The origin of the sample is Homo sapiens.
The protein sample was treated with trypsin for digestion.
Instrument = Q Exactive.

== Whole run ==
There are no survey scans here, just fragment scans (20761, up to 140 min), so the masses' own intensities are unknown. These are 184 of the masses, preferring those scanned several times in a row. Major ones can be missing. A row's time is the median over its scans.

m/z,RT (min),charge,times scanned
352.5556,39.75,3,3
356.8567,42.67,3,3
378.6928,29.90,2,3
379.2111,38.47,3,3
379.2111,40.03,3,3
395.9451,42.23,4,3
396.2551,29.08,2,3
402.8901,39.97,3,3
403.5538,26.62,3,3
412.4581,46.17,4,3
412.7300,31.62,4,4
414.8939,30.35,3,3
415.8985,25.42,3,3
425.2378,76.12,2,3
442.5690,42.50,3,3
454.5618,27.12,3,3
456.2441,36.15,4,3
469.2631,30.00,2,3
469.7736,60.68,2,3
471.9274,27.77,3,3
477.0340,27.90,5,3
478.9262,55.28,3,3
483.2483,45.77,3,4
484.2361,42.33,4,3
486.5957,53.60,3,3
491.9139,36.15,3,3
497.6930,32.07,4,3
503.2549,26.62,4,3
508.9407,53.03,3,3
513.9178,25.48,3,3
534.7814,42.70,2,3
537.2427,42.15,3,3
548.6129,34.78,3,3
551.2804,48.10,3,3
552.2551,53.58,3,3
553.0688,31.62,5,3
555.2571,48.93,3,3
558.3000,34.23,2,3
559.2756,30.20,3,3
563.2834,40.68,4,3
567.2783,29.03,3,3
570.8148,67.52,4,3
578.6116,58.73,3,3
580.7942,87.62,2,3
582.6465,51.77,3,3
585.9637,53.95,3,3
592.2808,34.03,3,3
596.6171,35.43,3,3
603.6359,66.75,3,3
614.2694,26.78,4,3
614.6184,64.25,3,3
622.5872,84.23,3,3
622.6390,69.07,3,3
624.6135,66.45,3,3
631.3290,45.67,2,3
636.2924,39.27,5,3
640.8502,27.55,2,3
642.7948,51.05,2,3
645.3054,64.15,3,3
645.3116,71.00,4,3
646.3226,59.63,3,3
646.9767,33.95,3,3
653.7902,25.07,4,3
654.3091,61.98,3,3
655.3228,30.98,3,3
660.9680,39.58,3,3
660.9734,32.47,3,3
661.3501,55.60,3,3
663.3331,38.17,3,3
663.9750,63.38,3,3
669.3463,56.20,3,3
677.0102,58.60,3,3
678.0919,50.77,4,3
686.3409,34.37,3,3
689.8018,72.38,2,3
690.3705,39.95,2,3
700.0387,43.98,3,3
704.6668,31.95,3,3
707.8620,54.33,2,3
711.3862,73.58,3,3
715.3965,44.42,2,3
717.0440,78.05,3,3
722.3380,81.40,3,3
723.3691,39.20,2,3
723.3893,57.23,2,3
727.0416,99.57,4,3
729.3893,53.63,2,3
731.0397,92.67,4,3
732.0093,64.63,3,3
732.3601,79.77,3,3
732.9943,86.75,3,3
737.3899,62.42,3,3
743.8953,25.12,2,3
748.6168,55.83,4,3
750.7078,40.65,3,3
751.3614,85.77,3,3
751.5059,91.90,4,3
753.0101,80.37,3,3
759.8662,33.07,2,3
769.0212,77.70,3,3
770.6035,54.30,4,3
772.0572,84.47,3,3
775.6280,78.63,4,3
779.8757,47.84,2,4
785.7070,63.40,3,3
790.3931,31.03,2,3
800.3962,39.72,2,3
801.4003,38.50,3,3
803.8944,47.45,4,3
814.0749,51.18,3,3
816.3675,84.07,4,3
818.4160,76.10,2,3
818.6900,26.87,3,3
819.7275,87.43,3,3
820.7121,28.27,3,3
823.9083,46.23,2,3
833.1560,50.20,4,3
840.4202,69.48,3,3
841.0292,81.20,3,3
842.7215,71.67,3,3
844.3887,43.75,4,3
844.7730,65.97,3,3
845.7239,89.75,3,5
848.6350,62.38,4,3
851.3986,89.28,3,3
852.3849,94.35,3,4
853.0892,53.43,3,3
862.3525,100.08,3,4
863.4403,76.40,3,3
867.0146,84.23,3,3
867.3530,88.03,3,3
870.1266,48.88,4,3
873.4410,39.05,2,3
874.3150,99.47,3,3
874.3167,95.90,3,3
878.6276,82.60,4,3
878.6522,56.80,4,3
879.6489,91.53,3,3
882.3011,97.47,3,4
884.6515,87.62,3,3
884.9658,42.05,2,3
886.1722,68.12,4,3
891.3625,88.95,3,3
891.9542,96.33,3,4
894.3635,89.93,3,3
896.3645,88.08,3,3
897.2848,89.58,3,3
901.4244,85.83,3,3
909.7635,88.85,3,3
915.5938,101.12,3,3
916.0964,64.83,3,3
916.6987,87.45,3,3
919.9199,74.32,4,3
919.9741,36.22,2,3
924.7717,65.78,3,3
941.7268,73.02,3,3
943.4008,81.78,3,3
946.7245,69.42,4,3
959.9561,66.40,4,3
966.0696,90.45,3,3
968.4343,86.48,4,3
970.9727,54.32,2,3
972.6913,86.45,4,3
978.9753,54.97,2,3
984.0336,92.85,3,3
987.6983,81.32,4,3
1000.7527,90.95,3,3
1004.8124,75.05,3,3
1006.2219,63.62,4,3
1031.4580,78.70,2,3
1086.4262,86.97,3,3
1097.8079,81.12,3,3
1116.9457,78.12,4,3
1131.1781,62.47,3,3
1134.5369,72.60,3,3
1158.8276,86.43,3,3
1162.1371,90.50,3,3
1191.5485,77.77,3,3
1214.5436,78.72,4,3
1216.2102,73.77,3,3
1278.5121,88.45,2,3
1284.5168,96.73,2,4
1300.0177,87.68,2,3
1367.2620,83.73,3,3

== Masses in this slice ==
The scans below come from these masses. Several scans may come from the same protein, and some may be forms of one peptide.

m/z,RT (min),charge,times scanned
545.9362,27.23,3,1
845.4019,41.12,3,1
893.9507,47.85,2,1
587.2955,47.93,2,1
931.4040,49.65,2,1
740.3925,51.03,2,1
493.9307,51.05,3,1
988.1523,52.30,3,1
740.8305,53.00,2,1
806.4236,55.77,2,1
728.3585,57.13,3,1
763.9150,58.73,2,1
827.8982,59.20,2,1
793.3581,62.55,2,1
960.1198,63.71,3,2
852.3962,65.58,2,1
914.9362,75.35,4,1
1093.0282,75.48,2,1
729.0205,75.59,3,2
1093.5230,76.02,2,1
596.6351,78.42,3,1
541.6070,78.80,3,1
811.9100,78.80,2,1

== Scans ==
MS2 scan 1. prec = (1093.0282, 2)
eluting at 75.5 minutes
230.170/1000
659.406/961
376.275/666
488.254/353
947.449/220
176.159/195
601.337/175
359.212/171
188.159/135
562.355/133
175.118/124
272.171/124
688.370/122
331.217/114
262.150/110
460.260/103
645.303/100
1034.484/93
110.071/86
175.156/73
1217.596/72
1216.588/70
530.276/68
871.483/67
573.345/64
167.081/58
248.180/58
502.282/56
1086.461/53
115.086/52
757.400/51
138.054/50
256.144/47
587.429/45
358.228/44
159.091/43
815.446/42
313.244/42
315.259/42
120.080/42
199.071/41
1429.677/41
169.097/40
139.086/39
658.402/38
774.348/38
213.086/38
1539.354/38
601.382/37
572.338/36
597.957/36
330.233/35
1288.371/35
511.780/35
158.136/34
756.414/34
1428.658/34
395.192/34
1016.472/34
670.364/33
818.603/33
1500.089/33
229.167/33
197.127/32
Ions assigned: 376.275 -> y(1) | 562.355 -> y(2) | 659.406 -> y(3) | 871.483 -> y(5) | 359.212 -> b(1) | 488.254 -> b(2) | 601.337 -> b(3) | 688.370 -> b(4) | 947.449 -> b(7) | 1034.484 -> b(8) | 670.364 -> b(4)-H2O | 1016.472 -> b(8)-H2O | 1216.588 -> b(10)-H3PO4 | 1428.658 -> b(12)-H3PO4 | 331.217 -> a(1) | 460.260 -> a(2) | 573.345 -> a(3) | 213.086 -> PD internal | 159.091 -> imm W | 230.170 -> whole tag | 1217.596 -> b(10)-H3PO4 M+1
Shortlist: {"(tmt)-EELSSGDSLS(ph)PDPWK(tmt)": "98%"}

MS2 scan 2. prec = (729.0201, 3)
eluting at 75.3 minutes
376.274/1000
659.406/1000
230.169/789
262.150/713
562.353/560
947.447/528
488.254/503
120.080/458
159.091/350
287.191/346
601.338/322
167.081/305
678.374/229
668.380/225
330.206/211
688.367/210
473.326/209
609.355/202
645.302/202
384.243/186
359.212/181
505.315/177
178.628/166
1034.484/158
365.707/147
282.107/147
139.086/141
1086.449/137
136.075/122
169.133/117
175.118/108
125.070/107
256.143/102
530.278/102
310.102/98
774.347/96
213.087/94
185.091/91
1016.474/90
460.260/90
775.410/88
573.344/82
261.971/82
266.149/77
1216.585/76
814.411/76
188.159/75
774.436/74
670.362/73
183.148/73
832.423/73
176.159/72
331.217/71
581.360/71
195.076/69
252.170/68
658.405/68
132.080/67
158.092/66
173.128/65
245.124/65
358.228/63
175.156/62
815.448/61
The same neutral mass as scan 1, at another charge and at about the same time. The peaks in common include scan 1's b(2), b(3), b(4), b(7), b(8), y(1), y(2) and y(3).
Ions assigned: 376.274 -> y(1) | 562.353 -> y(2) | 659.406 -> y(3) | 330.206 -> y(3)^2+ | 774.436 -> y(4) | 359.212 -> b(1) | 488.254 -> b(2) | 601.338 -> b(3) | 688.367 -> b(4) | 832.423 -> b(6) | 947.447 -> b(7) | 1034.484 -> b(8) | 670.362 -> b(4)-H2O | 814.411 -> b(6)-H2O | 1016.474 -> b(8)-H2O | 1216.585 -> b(10)-H3PO4 | 331.217 -> a(1) | 460.260 -> a(2) | 573.344 -> a(3) | 185.091 -> PD-CO internal | 213.087 -> PD internal | 159.091 -> imm W | 230.169 -> whole tag
Shortlist: {"(tmt)-EELSSGDSLS(ph)PDPWK(tmt)": "98%"}

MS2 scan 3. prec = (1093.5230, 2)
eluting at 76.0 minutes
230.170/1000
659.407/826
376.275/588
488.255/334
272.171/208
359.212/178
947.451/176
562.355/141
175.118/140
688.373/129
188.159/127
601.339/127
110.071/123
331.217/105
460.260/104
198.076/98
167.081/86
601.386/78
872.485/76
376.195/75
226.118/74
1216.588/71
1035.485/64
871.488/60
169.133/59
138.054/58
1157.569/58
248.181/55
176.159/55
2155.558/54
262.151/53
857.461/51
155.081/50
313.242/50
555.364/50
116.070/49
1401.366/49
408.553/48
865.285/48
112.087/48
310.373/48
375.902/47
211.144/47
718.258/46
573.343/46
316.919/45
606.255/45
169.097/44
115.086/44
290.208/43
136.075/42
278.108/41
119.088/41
Ions assigned: 376.275 -> y(1) | 562.355 -> y(2) | 659.407 -> y(3) | 871.488 -> y(5) | 359.212 -> b(1) | 488.255 -> b(2) | 601.339 -> b(3) | 688.373 -> b(4) | 947.451 -> b(7) | 1216.588 -> b(10)-H3PO4 | 331.217 -> a(1) | 460.260 -> a(2) | 573.343 -> a(3) | 230.170 -> whole tag | 872.485 -> y(5) M+1
Shortlist: {"(tmt)-EELSSGDSLS(ph)PDPWK(tmt) at M+1": "70%", "(tmt)-EELSSGDS(ph)LSPDPWK(tmt) at M+1": "30%"}
Localization is not certain.

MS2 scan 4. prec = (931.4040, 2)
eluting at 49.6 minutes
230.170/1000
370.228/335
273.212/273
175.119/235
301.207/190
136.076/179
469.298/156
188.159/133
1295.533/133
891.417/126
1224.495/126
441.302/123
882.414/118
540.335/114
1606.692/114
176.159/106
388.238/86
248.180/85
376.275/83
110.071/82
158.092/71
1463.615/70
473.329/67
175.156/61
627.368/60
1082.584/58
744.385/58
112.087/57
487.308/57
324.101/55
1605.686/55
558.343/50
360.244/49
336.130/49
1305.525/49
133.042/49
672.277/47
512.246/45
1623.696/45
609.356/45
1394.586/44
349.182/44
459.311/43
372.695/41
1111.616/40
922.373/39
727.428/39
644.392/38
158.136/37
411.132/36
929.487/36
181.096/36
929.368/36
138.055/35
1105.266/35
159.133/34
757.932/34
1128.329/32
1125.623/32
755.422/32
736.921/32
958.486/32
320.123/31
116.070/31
Ions assigned: 175.119 -> y(1) | 349.182 -> y(3) | 512.246 -> y(4) | 672.277 -> y(5) | 922.373 -> y(7) | 1224.495 -> y(10) | 1295.533 -> y(11) | 301.207 -> b(1) | 158.092 -> y(1)-NH3 | 1463.615 -> y(13)-H3PO4 | 370.228 -> b(2)-H3PO4 | 469.298 -> b(3)-H3PO4 | 540.335 -> b(4)-H3PO4 | 627.368 -> b(5)-H3PO4 | 755.422 -> b(6)-H3PO4 | 929.487 -> b(8)-H3PO4 | 273.212 -> a(1) | 882.414 -> precursor-H3PO4^2+ | 324.101 -> YC(cam) internal | 411.132 -> SYC(cam) internal | 112.087 -> imm R-NH3 | 133.042 -> imm C(cam) | 136.076 -> imm Y | 230.170 -> whole tag
Shortlist: {"(tmt)-AS(ph)VASQSSYC(cam)YSSR": "95%"}

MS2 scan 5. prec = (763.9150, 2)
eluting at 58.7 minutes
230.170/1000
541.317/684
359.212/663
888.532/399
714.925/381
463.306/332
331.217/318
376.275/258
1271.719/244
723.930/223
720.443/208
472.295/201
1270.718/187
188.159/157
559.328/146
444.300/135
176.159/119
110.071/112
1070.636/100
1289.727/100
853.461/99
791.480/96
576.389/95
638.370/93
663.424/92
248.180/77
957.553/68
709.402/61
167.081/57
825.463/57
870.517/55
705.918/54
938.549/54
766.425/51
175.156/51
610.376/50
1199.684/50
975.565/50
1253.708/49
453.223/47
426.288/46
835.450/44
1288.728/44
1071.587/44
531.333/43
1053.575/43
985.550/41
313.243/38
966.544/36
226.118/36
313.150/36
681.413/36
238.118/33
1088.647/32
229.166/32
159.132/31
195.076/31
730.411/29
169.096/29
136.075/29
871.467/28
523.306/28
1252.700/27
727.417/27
Ions assigned: 376.275 -> y(1) | 463.306 -> y(2) | 576.389 -> y(3) | 663.424 -> y(4) | 720.443 -> y(5) | 791.480 -> y(6) | 888.532 -> y(7) | 359.212 -> b(1) | 472.295 -> b(2) | 870.517 -> y(7)-H2O | 957.553 -> y(8)-H3PO4 | 1070.636 -> y(9)-H3PO4 | 541.317 -> b(3)-H3PO4 | 638.370 -> b(4)-H3PO4 | 709.402 -> b(5)-H3PO4 | 766.425 -> b(6)-H3PO4 | 853.461 -> b(7)-H3PO4 | 966.544 -> b(8)-H3PO4 | 1053.575 -> b(9)-H3PO4 | 331.217 -> a(1) | 444.300 -> a(2) | 714.925 -> precursor-H3PO4^2+ | 169.096 -> PA internal | 226.118 -> PAG internal | 313.150 -> PAGS internal | 230.170 -> whole tag
Shortlist: {"(tmt)-ELS(ph)PAGSISK(tmt)": "99%"}

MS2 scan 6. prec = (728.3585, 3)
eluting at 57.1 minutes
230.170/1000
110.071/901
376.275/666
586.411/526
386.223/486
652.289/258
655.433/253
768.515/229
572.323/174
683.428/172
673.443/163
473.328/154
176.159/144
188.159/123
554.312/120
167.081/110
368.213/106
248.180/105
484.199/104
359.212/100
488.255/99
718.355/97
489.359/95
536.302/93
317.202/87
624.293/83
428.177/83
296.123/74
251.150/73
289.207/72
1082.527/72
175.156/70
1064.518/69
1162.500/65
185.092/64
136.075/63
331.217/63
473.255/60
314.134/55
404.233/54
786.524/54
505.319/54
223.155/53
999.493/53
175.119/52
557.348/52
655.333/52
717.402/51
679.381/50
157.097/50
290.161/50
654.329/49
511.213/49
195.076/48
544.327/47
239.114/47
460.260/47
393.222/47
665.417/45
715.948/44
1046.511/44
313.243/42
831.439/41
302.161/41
Ions assigned: 376.275 -> y(1) | 489.359 -> y(2) | 586.411 -> y(3) | 317.202 -> b(1) | 484.199 -> b(2) | 652.289 -> b(4) | 655.433 -> y(4)-H3PO4 | 768.515 -> y(5)-H3PO4 | 717.402 -> y(11)-H3PO4^2+ | 386.223 -> b(2)-H3PO4 | 554.312 -> b(4)-H3PO4 | 1082.527 -> b(9)-H3PO4 | 1162.500 -> b(9)-H2O | 289.207 -> a(1) | 624.293 -> a(4) | 157.097 -> PS-CO internal | 167.081 -> PS-H2O internal | 185.092 -> PS internal | 223.155 -> HI-CO internal | 239.114 -> TH internal | 251.150 -> HI internal | 296.123 -> PSE-H2O internal | 314.134 -> PSE internal | 428.177 -> PSEN internal | 110.071 -> imm H | 230.170 -> whole tag
Shortlist: {"(tmt)-SS(ph)PAPSENTHIS(ph)PLK(tmt)": "40%", "(tmt)-SS(ph)PAPS(ph)ENTHISPLK(tmt)": "30%", "(tmt)-SS(ph)PAPSENT(ph)HISPLK(tmt)": "30%"}
Localization is not certain.

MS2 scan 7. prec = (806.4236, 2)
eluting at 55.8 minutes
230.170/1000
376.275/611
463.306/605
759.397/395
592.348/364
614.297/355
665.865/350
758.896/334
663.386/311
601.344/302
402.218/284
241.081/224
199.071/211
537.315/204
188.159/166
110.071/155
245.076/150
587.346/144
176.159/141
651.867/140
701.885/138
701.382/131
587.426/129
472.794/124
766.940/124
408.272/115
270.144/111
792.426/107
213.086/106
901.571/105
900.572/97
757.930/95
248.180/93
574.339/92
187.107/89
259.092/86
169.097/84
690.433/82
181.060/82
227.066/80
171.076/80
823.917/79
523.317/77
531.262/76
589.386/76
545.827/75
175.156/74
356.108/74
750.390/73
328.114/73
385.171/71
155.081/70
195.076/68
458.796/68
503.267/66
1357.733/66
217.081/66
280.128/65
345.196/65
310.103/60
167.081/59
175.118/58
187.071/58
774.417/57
Ions assigned: 376.275 -> y(1) | 589.386 -> y(3) | 690.433 -> y(4) | 900.572 -> y(6) | 402.218 -> b(2) | 531.262 -> b(3) | 614.297 -> b(4)-H3PO4 | 503.267 -> a(3) | 230.170 -> whole tag | 901.571 -> y(6) M+1
Shortlist: {"(tmt)-GDET(ph)PLTNVK(tmt)": "99%"}

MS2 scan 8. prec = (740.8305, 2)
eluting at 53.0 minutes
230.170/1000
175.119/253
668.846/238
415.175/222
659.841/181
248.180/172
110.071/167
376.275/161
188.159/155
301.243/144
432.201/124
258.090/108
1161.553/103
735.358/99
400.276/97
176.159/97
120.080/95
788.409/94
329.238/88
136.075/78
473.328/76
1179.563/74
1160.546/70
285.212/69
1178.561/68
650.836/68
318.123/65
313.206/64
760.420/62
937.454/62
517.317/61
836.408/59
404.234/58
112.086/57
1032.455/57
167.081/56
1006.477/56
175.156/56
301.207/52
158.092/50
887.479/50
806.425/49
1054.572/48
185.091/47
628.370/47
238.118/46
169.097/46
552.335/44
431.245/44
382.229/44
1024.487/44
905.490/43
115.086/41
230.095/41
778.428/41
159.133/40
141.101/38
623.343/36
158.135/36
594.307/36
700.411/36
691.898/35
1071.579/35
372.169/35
Ions assigned: 175.119 -> y(1) | 432.201 -> y(3) | 735.358 -> y(6) | 836.408 -> y(7) | 937.454 -> y(8) | 158.092 -> y(1)-NH3 | 318.123 -> y(2)-NH3 | 415.175 -> y(3)-NH3 | 1006.477 -> y(9)-H3PO4 | 112.086 -> imm R-NH3 | 120.080 -> imm F | 230.170 -> whole tag
Shortlist: {"(tmt)-M(ox)S(ph)TTGFVPC(cam)R": "95%"}

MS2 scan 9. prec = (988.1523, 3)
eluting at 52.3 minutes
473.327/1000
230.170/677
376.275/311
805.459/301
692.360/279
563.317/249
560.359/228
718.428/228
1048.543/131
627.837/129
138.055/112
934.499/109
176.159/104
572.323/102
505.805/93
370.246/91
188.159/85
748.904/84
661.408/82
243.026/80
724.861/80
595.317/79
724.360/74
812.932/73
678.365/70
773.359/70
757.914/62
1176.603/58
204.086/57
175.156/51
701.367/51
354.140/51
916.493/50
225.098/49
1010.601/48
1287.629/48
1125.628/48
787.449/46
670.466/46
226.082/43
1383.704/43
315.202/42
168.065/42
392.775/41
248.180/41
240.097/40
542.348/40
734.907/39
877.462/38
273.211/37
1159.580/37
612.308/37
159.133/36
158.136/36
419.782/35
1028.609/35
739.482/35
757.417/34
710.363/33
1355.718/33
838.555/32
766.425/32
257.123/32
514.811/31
Ions assigned: 376.275 -> y(1) | 473.327 -> y(2) | 560.359 -> y(3) | 661.408 -> y(4) | 718.428 -> y(5) | 805.459 -> y(6) | 934.499 -> y(7) | 1048.543 -> y(8) | 1176.603 -> y(9) | 542.348 -> y(3)-H2O | 787.449 -> y(6)-H2O | 916.493 -> y(7)-H2O | 1159.580 -> y(9)-NH3 | 670.466 -> b(2)-CH4SO | 595.317 -> b(7)-H3PO4^2+ | 724.360 -> b(9)-H3PO4^2+ | 257.123 -> QQ internal | 230.170 -> whole tag | 724.861 -> b(9)-H3PO4^2+ M+1
Shortlist: {"(tmt)-M(ox)K(tmt)S(ph)VGDDEELQQNESGTSPK(tmt)": "99%"}

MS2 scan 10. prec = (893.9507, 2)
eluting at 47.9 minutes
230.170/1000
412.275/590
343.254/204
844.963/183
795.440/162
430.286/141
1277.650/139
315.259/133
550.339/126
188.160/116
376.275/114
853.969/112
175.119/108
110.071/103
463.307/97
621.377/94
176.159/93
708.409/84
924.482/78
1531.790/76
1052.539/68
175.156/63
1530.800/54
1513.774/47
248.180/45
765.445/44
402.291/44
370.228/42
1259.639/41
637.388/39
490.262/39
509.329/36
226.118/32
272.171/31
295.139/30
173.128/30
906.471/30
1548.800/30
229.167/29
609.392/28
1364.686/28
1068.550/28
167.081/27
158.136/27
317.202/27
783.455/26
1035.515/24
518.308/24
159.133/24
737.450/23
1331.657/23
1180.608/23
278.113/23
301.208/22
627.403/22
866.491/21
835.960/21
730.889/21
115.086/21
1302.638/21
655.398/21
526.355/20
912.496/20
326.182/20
Ions assigned: 376.275 -> y(1) | 463.307 -> y(2) | 550.339 -> y(3) | 621.377 -> y(4) | 708.409 -> y(5) | 795.440 -> y(6) | 924.482 -> y(7) | 1052.539 -> y(8) | 1180.608 -> y(9) | 1277.650 -> y(10) | 343.254 -> b(1) | 906.471 -> y(7)-H2O | 1035.515 -> y(8)-NH3 | 1259.639 -> y(10)-H2O | 412.275 -> b(2)-H3PO4 | 509.329 -> b(3)-H3PO4 | 637.388 -> b(4)-H3PO4 | 765.445 -> b(5)-H3PO4 | 1068.550 -> b(8)-H3PO4 | 315.259 -> a(1) | 844.963 -> precursor-H3PO4^2+ | 226.118 -> PQ internal | 230.170 -> whole tag
Shortlist: {"(tmt)-LS(ph)PQQESSASSK(tmt)": "99%"}

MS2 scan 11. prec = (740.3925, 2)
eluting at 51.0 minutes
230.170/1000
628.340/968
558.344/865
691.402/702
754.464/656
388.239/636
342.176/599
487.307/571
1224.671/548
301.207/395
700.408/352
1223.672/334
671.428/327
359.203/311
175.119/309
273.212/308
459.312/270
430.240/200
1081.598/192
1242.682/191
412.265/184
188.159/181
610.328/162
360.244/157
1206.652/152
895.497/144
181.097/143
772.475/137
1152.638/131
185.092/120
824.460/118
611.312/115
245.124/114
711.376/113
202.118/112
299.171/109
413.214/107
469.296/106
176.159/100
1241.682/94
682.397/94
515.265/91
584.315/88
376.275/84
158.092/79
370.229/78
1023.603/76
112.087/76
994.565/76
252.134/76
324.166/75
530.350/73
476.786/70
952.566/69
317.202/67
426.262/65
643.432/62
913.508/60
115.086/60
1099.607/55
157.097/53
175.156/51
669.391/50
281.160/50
Ions assigned: 175.119 -> y(1) | 359.203 -> y(3) | 430.240 -> y(4) | 628.340 -> y(6) | 301.207 -> b(1) | 388.239 -> b(2) | 487.307 -> b(3) | 558.344 -> b(4) | 671.428 -> b(5) | 158.092 -> y(1)-NH3 | 245.124 -> y(2)-NH3 | 342.176 -> y(3)-NH3 | 413.214 -> y(4)-NH3 | 610.328 -> y(6)-H2O | 611.312 -> y(6)-NH3 | 711.376 -> y(7)-H3PO4 | 824.460 -> y(8)-H3PO4 | 895.497 -> y(9)-H3PO4 | 994.565 -> y(10)-H3PO4 | 1081.598 -> y(11)-H3PO4 | 370.229 -> b(2)-H2O | 469.296 -> b(3)-H2O | 754.464 -> b(6)-H3PO4 | 952.566 -> b(8)-H3PO4 | 1023.603 -> b(9)-H3PO4 | 273.212 -> a(1) | 360.244 -> a(2) | 459.312 -> a(3) | 530.350 -> a(4) | 643.432 -> a(5) | 691.402 -> precursor-H3PO4^2+ | 157.097 -> PS-CO internal | 185.092 -> PS internal | 112.087 -> imm R-NH3 | 230.170 -> whole tag
Shortlist: {"(tmt)-ASVALT(ph)PTAPSR": "98%"}

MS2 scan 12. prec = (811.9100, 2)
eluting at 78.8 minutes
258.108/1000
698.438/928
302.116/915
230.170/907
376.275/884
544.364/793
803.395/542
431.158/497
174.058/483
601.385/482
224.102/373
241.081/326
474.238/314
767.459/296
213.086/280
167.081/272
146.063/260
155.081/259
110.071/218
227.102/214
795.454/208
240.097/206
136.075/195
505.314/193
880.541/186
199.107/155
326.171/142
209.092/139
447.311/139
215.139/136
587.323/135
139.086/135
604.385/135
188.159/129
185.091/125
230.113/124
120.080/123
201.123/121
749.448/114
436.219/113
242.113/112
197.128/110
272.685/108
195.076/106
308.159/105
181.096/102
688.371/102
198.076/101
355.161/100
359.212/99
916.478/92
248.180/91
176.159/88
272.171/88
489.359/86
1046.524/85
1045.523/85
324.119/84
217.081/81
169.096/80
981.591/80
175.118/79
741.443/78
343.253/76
Ions assigned: 376.275 -> y(1) | 447.311 -> y(2) | 544.364 -> y(3) | 601.385 -> y(4) | 698.438 -> y(5) | 174.058 -> b(1) | 302.116 -> b(2) | 431.158 -> b(3) | 767.459 -> y(6)-H3PO4 | 880.541 -> y(7)-H3PO4 | 981.591 -> y(8)-H3PO4 | 146.063 -> a(1) | 803.395 -> precursor-NH3^2+ | 155.081 -> PG internal | 169.096 -> PA internal | 197.128 -> LT-H2O internal | 215.139 -> LT internal | 230.113 -> QE-CO internal | 240.097 -> QE-H2O internal | 258.108 -> QE internal | 230.170 -> whole tag
Shortlist: {"(ac)-MQELTLS(ph)PGPAK(tmt)": "98%"}

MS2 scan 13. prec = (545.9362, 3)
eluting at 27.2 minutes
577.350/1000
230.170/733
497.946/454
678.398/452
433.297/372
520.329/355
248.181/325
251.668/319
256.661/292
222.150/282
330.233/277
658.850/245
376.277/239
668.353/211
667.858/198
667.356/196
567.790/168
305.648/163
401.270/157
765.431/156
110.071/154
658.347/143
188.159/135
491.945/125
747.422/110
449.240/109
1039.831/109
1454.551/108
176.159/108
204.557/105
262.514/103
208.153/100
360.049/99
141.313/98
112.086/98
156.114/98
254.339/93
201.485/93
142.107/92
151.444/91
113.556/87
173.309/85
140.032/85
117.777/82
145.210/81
Ions assigned: 376.277 -> y(1) | 433.297 -> y(2) | 520.329 -> y(3) | 577.350 -> y(4) | 678.398 -> y(5) | 765.431 -> y(6) | 222.150 -> b(2)^2+ | 305.648 -> b(3)^2+ | 747.422 -> y(6)-H2O | 256.661 -> b(3)-H3PO4^2+ | 112.086 -> imm R-NH3 | 230.170 -> whole tag
Shortlist: {"(tmt)-GRS(ph)M(ox)NSTGSGK(tmt)": "99%"}

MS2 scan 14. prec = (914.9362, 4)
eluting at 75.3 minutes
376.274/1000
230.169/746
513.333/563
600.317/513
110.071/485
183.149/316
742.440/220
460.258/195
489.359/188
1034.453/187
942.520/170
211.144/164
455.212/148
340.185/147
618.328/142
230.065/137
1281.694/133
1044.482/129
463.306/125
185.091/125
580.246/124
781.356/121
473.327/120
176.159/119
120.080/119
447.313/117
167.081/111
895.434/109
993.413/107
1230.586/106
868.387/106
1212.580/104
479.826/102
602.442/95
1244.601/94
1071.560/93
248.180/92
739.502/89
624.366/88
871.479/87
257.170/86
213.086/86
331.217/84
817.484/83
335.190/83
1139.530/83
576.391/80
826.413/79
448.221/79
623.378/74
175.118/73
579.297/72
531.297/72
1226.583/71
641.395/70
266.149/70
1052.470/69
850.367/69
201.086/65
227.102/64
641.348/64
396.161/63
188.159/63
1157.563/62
Ions assigned: 376.274 -> y(1) | 513.333 -> y(2) | 257.170 -> y(2)^2+ | 641.395 -> y(3) | 742.440 -> y(4) | 871.479 -> y(5) | 942.520 -> y(6) | 1071.560 -> y(7) | 1281.694 -> y(9) | 641.348 -> y(9)^2+ | 579.297 -> y(13)^3+ | 331.217 -> b(1) | 460.258 -> b(2) | 531.297 -> b(3) | 623.378 -> y(3)-H2O | 624.366 -> y(3)-NH3 | 600.317 -> b(4)-H3PO4 | 826.413 -> b(6)-H3PO4 | 993.413 -> b(7)-H2O | 1044.482 -> b(8)-H3PO4 | 1157.563 -> b(9)-H3PO4 | 1244.601 -> b(10)-H3PO4 | 1139.530 -> b(20)-H3PO4^2+ | 167.081 -> SP-H2O internal | 183.149 -> PI-CO internal | 185.091 -> SP internal | 201.086 -> EA internal | 211.144 -> PI internal | 213.086 -> DP internal | 227.102 -> PE internal | 340.185 -> PIE internal | 396.161 -> HGSN internal | 455.212 -> PIED internal | 580.246 -> PSHGSN internal | 110.071 -> imm H | 230.169 -> whole tag
Shortlist: {"(tmt)-TEAS(ph)PESMLSPSHGSNPIEDPLEAETQHK(tmt)": "65%", "(tmt)-TEASPES(ph)MLSPSHGSNPIEDPLEAETQHK(tmt)": "30%"}
Localization is not certain.

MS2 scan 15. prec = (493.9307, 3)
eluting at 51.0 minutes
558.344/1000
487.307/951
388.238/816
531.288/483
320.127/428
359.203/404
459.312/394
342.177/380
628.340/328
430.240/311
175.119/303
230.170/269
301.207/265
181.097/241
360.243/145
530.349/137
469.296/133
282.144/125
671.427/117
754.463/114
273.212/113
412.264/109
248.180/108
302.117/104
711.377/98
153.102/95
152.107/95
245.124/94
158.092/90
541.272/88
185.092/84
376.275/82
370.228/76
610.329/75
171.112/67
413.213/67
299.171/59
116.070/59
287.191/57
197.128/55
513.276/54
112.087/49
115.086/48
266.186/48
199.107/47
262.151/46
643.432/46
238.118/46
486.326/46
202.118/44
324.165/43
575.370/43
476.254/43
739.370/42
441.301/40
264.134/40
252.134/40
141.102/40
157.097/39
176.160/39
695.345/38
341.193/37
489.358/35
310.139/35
The same neutral mass as scan 11, at another charge and at about the same time. Recurring here: scan 11's b(2), b(3), b(4), b(5), y(1), y(3), y(4) and y(6).
Ions assigned: 175.119 -> y(1) | 262.151 -> y(2) | 359.203 -> y(3) | 430.240 -> y(4) | 531.288 -> y(5) | 628.340 -> y(6) | 301.207 -> b(1) | 388.238 -> b(2) | 487.307 -> b(3) | 558.344 -> b(4) | 671.427 -> b(5) | 158.092 -> y(1)-NH3 | 245.124 -> y(2)-NH3 | 341.193 -> y(3)-H2O | 342.177 -> y(3)-NH3 | 413.213 -> y(4)-NH3 | 513.276 -> y(5)-H2O | 610.329 -> y(6)-H2O | 711.377 -> y(7)-H3PO4 | 370.228 -> b(2)-H2O | 469.296 -> b(3)-H2O | 754.463 -> b(6)-H3PO4 | 273.212 -> a(1) | 360.243 -> a(2) | 459.312 -> a(3) | 530.349 -> a(4) | 643.432 -> a(5) | 157.097 -> PS-CO internal | 171.112 -> VA internal | 181.097 -> PT-H2O internal | 185.092 -> PS internal | 199.107 -> PT internal | 112.087 -> imm R-NH3 | 230.170 -> whole tag
Shortlist: {"(tmt)-ASVALT(ph)PTAPSR": "99%"}

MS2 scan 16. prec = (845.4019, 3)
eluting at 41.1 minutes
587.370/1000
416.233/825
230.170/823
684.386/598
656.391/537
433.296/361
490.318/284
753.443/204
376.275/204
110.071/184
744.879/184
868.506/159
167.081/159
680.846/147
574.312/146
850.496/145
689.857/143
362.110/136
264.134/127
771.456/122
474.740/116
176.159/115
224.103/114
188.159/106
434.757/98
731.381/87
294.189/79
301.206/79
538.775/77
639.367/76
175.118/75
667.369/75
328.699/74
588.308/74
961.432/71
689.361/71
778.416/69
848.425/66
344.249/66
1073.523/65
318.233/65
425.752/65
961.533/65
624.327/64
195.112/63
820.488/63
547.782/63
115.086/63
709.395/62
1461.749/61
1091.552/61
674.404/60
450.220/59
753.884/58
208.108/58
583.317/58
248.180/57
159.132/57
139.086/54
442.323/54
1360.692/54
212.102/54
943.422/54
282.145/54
Ions assigned: 376.275 -> y(1) | 433.296 -> y(2) | 490.318 -> y(3) | 587.370 -> y(4) | 294.189 -> y(4)^2+ | 474.740 -> y(7)^2+ | 538.775 -> y(8)^2+ | 1360.692 -> y(11) | 680.846 -> y(11)^2+ | 301.206 -> b(1) | 416.233 -> b(2) | 709.395 -> b(4) | 656.391 -> y(5)-H3PO4 | 328.699 -> y(5)-H3PO4^2+ | 753.443 -> y(6)-H3PO4 | 850.496 -> y(7)-H3PO4 | 425.752 -> y(7)-H3PO4^2+ | 778.416 -> b(5)-H2O | 588.308 -> b(9)-H3PO4^2+ | 744.879 -> b(12)-H3PO4^2+ | 195.112 -> PP internal | 212.102 -> PN internal | 362.110 -> PPS(ph) internal | 110.071 -> imm H | 230.170 -> whole tag
Shortlist: {"(tmt)-ADHRSS(ph)PNVANQPPS(ph)PGGK(tmt)": "45%", "(tmt)-ADHRS(ph)SPNVANQPPS(ph)PGGK(tmt)": "40%", "(tmt)-ADHRS(ph)S(ph)PNVANQPPSPGGK(tmt)": "10%"}
Localization is not certain.

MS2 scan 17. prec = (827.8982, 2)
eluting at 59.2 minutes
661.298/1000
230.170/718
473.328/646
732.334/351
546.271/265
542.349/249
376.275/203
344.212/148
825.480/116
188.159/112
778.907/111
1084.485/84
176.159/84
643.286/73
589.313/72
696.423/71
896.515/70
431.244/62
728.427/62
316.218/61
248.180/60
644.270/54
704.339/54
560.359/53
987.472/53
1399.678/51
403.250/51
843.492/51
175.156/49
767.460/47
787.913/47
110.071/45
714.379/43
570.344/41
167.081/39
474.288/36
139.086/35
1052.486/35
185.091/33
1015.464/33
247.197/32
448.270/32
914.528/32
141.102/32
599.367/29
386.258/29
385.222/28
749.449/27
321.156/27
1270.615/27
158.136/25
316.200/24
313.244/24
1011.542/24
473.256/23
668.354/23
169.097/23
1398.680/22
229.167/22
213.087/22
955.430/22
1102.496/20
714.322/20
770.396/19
Ions assigned: 376.275 -> y(1) | 473.328 -> y(2) | 344.212 -> b(1) | 431.244 -> b(2) | 546.271 -> b(3) | 661.298 -> b(4) | 732.334 -> b(5) | 1015.464 -> b(7) | 542.349 -> y(3)-H3PO4 | 728.427 -> y(4)-H3PO4 | 825.480 -> y(5)-H3PO4 | 896.515 -> y(6)-H3PO4 | 1011.542 -> y(7)-H3PO4 | 643.286 -> b(4)-H2O | 644.270 -> b(4)-NH3 | 714.322 -> b(5)-H2O | 1084.485 -> b(8)-H3PO4 | 316.218 -> a(1) | 403.250 -> a(2) | 704.339 -> a(5) | 987.472 -> a(7) | 778.907 -> precursor-H3PO4^2+ | 141.102 -> AP-CO internal | 169.097 -> AP internal | 230.170 -> whole tag
Shortlist: {"(tmt)-NSDDAPWS(ph)PK(tmt)": "99%"}

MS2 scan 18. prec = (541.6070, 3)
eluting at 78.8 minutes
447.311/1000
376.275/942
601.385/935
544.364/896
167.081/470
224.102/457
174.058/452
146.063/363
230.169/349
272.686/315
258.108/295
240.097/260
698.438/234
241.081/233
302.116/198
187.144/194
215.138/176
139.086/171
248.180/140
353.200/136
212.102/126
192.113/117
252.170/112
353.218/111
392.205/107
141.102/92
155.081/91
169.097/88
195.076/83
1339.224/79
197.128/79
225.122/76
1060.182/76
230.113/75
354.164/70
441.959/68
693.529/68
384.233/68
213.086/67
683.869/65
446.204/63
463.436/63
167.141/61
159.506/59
Same neutral mass as scan 12, in a different charge state and at about the same time. Recurring here: scan 12's b(1), b(2), y(1), y(2), y(3), y(4) and y(5).
Ions assigned: 376.275 -> y(1) | 447.311 -> y(2) | 544.364 -> y(3) | 272.686 -> y(3)^2+ | 601.385 -> y(4) | 698.438 -> y(5) | 174.058 -> b(1) | 302.116 -> b(2) | 384.233 -> y(6)-H3PO4^2+ | 146.063 -> a(1) | 141.102 -> PA-CO internal | 155.081 -> PG internal | 169.097 -> PA internal | 187.144 -> LT-CO internal | 197.128 -> LT-H2O internal | 215.138 -> LT internal | 230.113 -> QE-CO internal | 240.097 -> QE-H2O internal | 258.108 -> QE internal | 230.169 -> whole tag
Shortlist: {"(ac)-MQELTLS(ph)PGPAK(tmt)": "95%", "(ac)-MQELT(ph)LSPGPAK(tmt)": "5%"}
Localization is not certain.

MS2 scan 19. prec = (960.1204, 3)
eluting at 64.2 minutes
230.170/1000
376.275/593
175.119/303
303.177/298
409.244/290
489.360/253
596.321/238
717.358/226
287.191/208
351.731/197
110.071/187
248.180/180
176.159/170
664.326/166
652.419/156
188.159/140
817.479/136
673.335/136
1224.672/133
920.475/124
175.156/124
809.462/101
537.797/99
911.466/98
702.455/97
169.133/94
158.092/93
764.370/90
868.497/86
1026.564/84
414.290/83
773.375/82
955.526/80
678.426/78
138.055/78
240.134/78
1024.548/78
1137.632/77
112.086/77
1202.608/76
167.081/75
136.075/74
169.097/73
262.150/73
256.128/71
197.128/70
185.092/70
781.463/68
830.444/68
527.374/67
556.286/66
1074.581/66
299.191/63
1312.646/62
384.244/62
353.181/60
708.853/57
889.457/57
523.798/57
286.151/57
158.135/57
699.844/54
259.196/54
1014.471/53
Ions assigned: 376.275 -> y(1) | 489.360 -> y(2) | 652.419 -> y(3) | 781.463 -> y(4) | 868.497 -> y(5) | 955.526 -> y(6) | 702.455 -> b(2) | 351.731 -> b(2)^2+ | 817.479 -> b(3) | 409.244 -> b(3)^2+ | 1074.581 -> b(5) | 537.797 -> b(5)^2+ | 1024.548 -> y(7)-H3PO4 | 1137.632 -> y(8)-H3PO4 | 673.335 -> b(8)-H3PO4^2+ | 708.853 -> b(9)-H3PO4^2+ | 773.375 -> b(10)-H3PO4^2+ | 136.075 -> imm Y | 230.170 -> whole tag
Shortlist: {"(tmt)-K(tmt)DN(deam)QES(ph)SDAELS(ph)SSEYIK(tmt)": "90%"}

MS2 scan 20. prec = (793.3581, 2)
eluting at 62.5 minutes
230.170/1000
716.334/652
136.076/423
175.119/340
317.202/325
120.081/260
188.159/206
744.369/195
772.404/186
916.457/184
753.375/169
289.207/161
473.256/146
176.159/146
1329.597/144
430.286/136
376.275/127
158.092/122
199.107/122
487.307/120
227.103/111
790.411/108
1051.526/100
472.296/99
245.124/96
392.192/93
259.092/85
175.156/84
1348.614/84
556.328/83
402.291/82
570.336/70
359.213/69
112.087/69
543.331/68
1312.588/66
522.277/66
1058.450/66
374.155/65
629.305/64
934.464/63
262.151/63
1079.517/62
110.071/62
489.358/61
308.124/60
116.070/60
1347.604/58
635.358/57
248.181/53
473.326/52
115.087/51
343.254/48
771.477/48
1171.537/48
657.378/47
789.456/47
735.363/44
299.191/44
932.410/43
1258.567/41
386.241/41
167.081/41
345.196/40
Ions assigned: 175.119 -> y(1) | 262.151 -> y(2) | 629.305 -> y(5) | 716.334 -> y(6) | 932.410 -> y(8) | 317.202 -> b(1) | 430.286 -> b(2) | 487.307 -> b(3) | 158.092 -> y(1)-NH3 | 245.124 -> y(2)-NH3 | 392.192 -> y(3)-NH3 | 1058.450 -> y(10)-H3PO4 | 1171.537 -> y(11)-H3PO4 | 556.328 -> b(4)-H3PO4 | 657.378 -> b(5)-H3PO4 | 772.404 -> b(6)-H3PO4 | 916.457 -> b(8)-H3PO4 | 1079.517 -> b(9)-H3PO4 | 289.207 -> a(1) | 402.291 -> a(2) | 744.369 -> precursor-H3PO4^2+ | 308.124 -> SGY internal | 112.087 -> imm R-NH3 | 120.081 -> imm F | 136.076 -> imm Y | 230.170 -> whole tag
Shortlist: {"(tmt)-SLGS(ph)TDSGYFSR": "95%"}

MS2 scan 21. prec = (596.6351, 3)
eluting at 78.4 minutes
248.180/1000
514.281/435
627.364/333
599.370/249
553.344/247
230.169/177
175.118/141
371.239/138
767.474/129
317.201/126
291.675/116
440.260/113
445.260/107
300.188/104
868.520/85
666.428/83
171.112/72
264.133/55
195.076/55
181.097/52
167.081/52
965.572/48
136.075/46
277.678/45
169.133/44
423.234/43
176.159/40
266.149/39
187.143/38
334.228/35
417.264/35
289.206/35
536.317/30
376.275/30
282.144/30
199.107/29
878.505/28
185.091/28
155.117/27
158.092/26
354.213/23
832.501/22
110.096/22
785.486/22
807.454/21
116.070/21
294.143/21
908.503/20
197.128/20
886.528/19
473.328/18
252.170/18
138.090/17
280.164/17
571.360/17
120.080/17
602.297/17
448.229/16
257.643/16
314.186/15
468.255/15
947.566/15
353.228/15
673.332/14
Ions assigned: 175.118 -> y(1) | 371.239 -> y(3) | 317.201 -> b(1) | 445.260 -> b(2) | 158.092 -> y(1)-NH3 | 353.228 -> y(3)-H2O | 354.213 -> y(3)-NH3 | 440.260 -> y(4)-H3PO4 | 553.344 -> y(5)-H3PO4 | 666.428 -> y(6)-H3PO4 | 767.474 -> y(7)-H3PO4 | 868.520 -> y(8)-H3PO4 | 965.572 -> y(9)-H3PO4 | 514.281 -> b(3)-H3PO4 | 627.364 -> b(4)-H3PO4 | 289.206 -> a(1) | 417.264 -> a(2) | 169.133 -> PV-CO internal | 171.112 -> PT-CO internal | 181.097 -> PT-H2O internal | 197.128 -> PV internal | 199.107 -> PT internal | 230.169 -> whole tag
Shortlist: {"(tmt)-SQS(ph)LPTTLLS(ph)PVR": "99%"}

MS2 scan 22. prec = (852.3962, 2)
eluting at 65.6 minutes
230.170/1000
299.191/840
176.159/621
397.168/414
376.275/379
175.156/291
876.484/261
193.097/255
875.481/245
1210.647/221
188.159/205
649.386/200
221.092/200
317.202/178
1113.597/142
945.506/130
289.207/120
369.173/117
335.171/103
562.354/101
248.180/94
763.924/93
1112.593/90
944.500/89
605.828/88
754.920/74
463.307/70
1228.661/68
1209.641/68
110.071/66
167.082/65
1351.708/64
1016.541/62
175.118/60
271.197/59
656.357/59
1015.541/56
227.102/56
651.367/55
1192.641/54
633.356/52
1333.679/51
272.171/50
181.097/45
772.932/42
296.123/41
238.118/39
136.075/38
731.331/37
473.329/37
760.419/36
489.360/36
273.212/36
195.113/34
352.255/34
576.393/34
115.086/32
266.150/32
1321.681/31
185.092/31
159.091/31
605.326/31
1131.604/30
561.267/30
Ions assigned: 376.275 -> y(1) | 562.354 -> y(2) | 649.386 -> y(3) | 875.481 -> y(5) | 397.168 -> b(1) | 760.419 -> y(4)-H2O | 944.500 -> y(6)-H3PO4 | 1015.541 -> y(7)-H3PO4 | 1112.593 -> y(8)-H3PO4 | 1209.641 -> y(9)-H3PO4 | 605.326 -> y(9)-H3PO4^2+ | 731.331 -> b(5)-H3PO4 | 369.173 -> a(1) | 266.150 -> PPA internal | 159.091 -> imm W | 230.170 -> whole tag | 876.484 -> y(5) M+1 | 1016.541 -> y(7)-H3PO4 M+1
Shortlist: {"(tmt)-S(ph)PPAS(ph)PESWK(tmt)": "99%"}

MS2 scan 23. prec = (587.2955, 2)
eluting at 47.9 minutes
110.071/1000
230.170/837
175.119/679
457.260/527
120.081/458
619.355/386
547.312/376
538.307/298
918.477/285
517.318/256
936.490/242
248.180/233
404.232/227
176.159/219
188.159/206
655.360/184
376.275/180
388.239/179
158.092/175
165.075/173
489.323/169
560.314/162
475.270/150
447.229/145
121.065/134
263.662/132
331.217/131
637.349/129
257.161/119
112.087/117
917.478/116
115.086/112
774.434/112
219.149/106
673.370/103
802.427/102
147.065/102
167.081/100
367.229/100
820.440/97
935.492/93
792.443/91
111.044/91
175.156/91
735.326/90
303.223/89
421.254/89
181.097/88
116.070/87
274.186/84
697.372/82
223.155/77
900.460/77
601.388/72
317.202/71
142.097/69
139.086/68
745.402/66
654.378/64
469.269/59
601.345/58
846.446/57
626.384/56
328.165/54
Ions assigned: 175.119 -> y(1) | 274.186 -> y(2) | 421.254 -> y(3) | 619.355 -> y(5) | 331.217 -> b(1) | 388.239 -> b(2) | 158.092 -> y(1)-NH3 | 257.161 -> y(2)-NH3 | 404.232 -> y(3)-NH3 | 601.345 -> y(5)-H2O | 745.402 -> y(7)-H3PO4 | 457.260 -> b(3)-H3PO4 | 655.360 -> b(5)-H3PO4 | 735.326 -> b(5)-H2O | 802.427 -> b(6)-H3PO4 | 303.223 -> a(1) | 538.307 -> precursor-H3PO4^2+ | 112.087 -> imm R-NH3 | 120.081 -> imm F | 230.170 -> whole tag
Shortlist: {"(tmt)-TGS(ph)PTFVR": "98%"}

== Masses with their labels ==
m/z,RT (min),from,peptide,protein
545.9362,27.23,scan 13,(tmt)-GRS(ph)M(ox)NSTGSGK(tmt),ITPRID2
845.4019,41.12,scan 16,(tmt)-ADHRSS(ph)PNVANQPPS(ph)PGGK(tmt) (site uncertain),AFDN
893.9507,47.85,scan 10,(tmt)-LS(ph)PQQESSASSK(tmt),HIVEP1
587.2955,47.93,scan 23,(tmt)-TGS(ph)PTFVR,PHF8
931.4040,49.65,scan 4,(tmt)-AS(ph)VASQSSYC(cam)YSSR,PCNX1
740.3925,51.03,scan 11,(tmt)-ASVALT(ph)PTAPSR,ITPRID2
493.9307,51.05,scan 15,(tmt)-ASVALT(ph)PTAPSR,ITPRID2
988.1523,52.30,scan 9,(tmt)-M(ox)K(tmt)S(ph)VGDDEELQQNESGTSPK(tmt),HIVEP1
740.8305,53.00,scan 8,(tmt)-M(ox)S(ph)TTGFVPC(cam)R,PCNX1
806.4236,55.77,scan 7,(tmt)-GDET(ph)PLTNVK(tmt),BRD8
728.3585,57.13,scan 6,(tmt)-SS(ph)PAPSENTHIS(ph)PLK(tmt) (site uncertain),HIVEP1
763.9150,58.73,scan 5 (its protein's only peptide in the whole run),(tmt)-ELS(ph)PAGSISK(tmt),PARN (rests on one peptide)
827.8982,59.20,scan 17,(tmt)-NSDDAPWS(ph)PK(tmt),PHF8
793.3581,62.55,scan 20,(tmt)-SLGS(ph)TDSGYFSR,HIVEP1
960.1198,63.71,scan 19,(tmt)-K(tmt)DN(deam)QES(ph)SDAELS(ph)SSEYIK(tmt),CHAMP1
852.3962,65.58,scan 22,(tmt)-S(ph)PPAS(ph)PESWK(tmt),CHAMP1
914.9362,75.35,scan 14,(tmt)-TEAS(ph)PESMLSPSHGSNPIEDPLEAETQHK(tmt) (site uncertain),BRD8
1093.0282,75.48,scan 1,(tmt)-EELSSGDSLS(ph)PDPWK(tmt),AFDN
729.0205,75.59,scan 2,(tmt)-EELSSGDSLS(ph)PDPWK(tmt),AFDN
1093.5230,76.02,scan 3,(tmt)-EELSSGDSLS(ph)PDPWK(tmt) at M+1 (site uncertain),AFDN
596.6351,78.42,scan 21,(tmt)-SQS(ph)LPTTLLS(ph)PVR,ITPRID2
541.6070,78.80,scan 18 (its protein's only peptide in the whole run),(ac)-MQELTLS(ph)PGPAK(tmt) (site uncertain),NAA80 (rests on one peptide)
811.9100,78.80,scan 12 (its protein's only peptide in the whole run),(ac)-MQELTLS(ph)PGPAK(tmt),NAA80 (rests on one peptide)

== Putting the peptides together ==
- Scans 1, 2, 3 and 16: 2 peptides of Afadin (AFDN, P55196). These scans cover residues 1168-1186 and 1503-1517 of its 1824 residues.
- Scans 4 and 8: 2 peptides of Pecanex-like protein 1 (PCNX1, Q96RV3). These scans cover residues 2121-2134 and 2140-2149 of its 2341 residues.
- Scans 6, 9, 10 and 20: 4 peptides of Zinc finger protein 40 (HIVEP1, P15822). These scans cover residues 667-678, 1034-1053, 1734-1745 and 1873-1887 of its 2718 residues.
- Scans 7 and 14: 2 peptides of Bromodomain-containing protein 8 (BRD8, Q9H0E9). These scans cover residues 566-604 of its 1235 residues.
- Scans 11, 13, 15 and 21: 3 peptides of Protein ITPRID2 (ITPRID2, P28290). These scans cover residues 151-161, 737-749 and 1151-1162 of its 1259 residues.
- Scans 17 and 23: 2 peptides of Histone lysine demethylase PHF8 (PHF8, Q9UPP1). These scans cover residues 118-125 and 873-882 of its 1060 residues.
- Scans 19 and 22: 2 peptides of Chromosome alignment-maintaining phosphoprotein 1 (CHAMP1, Q96JM3). These scans cover residues 382-391 and 621-638 of its 812 residues.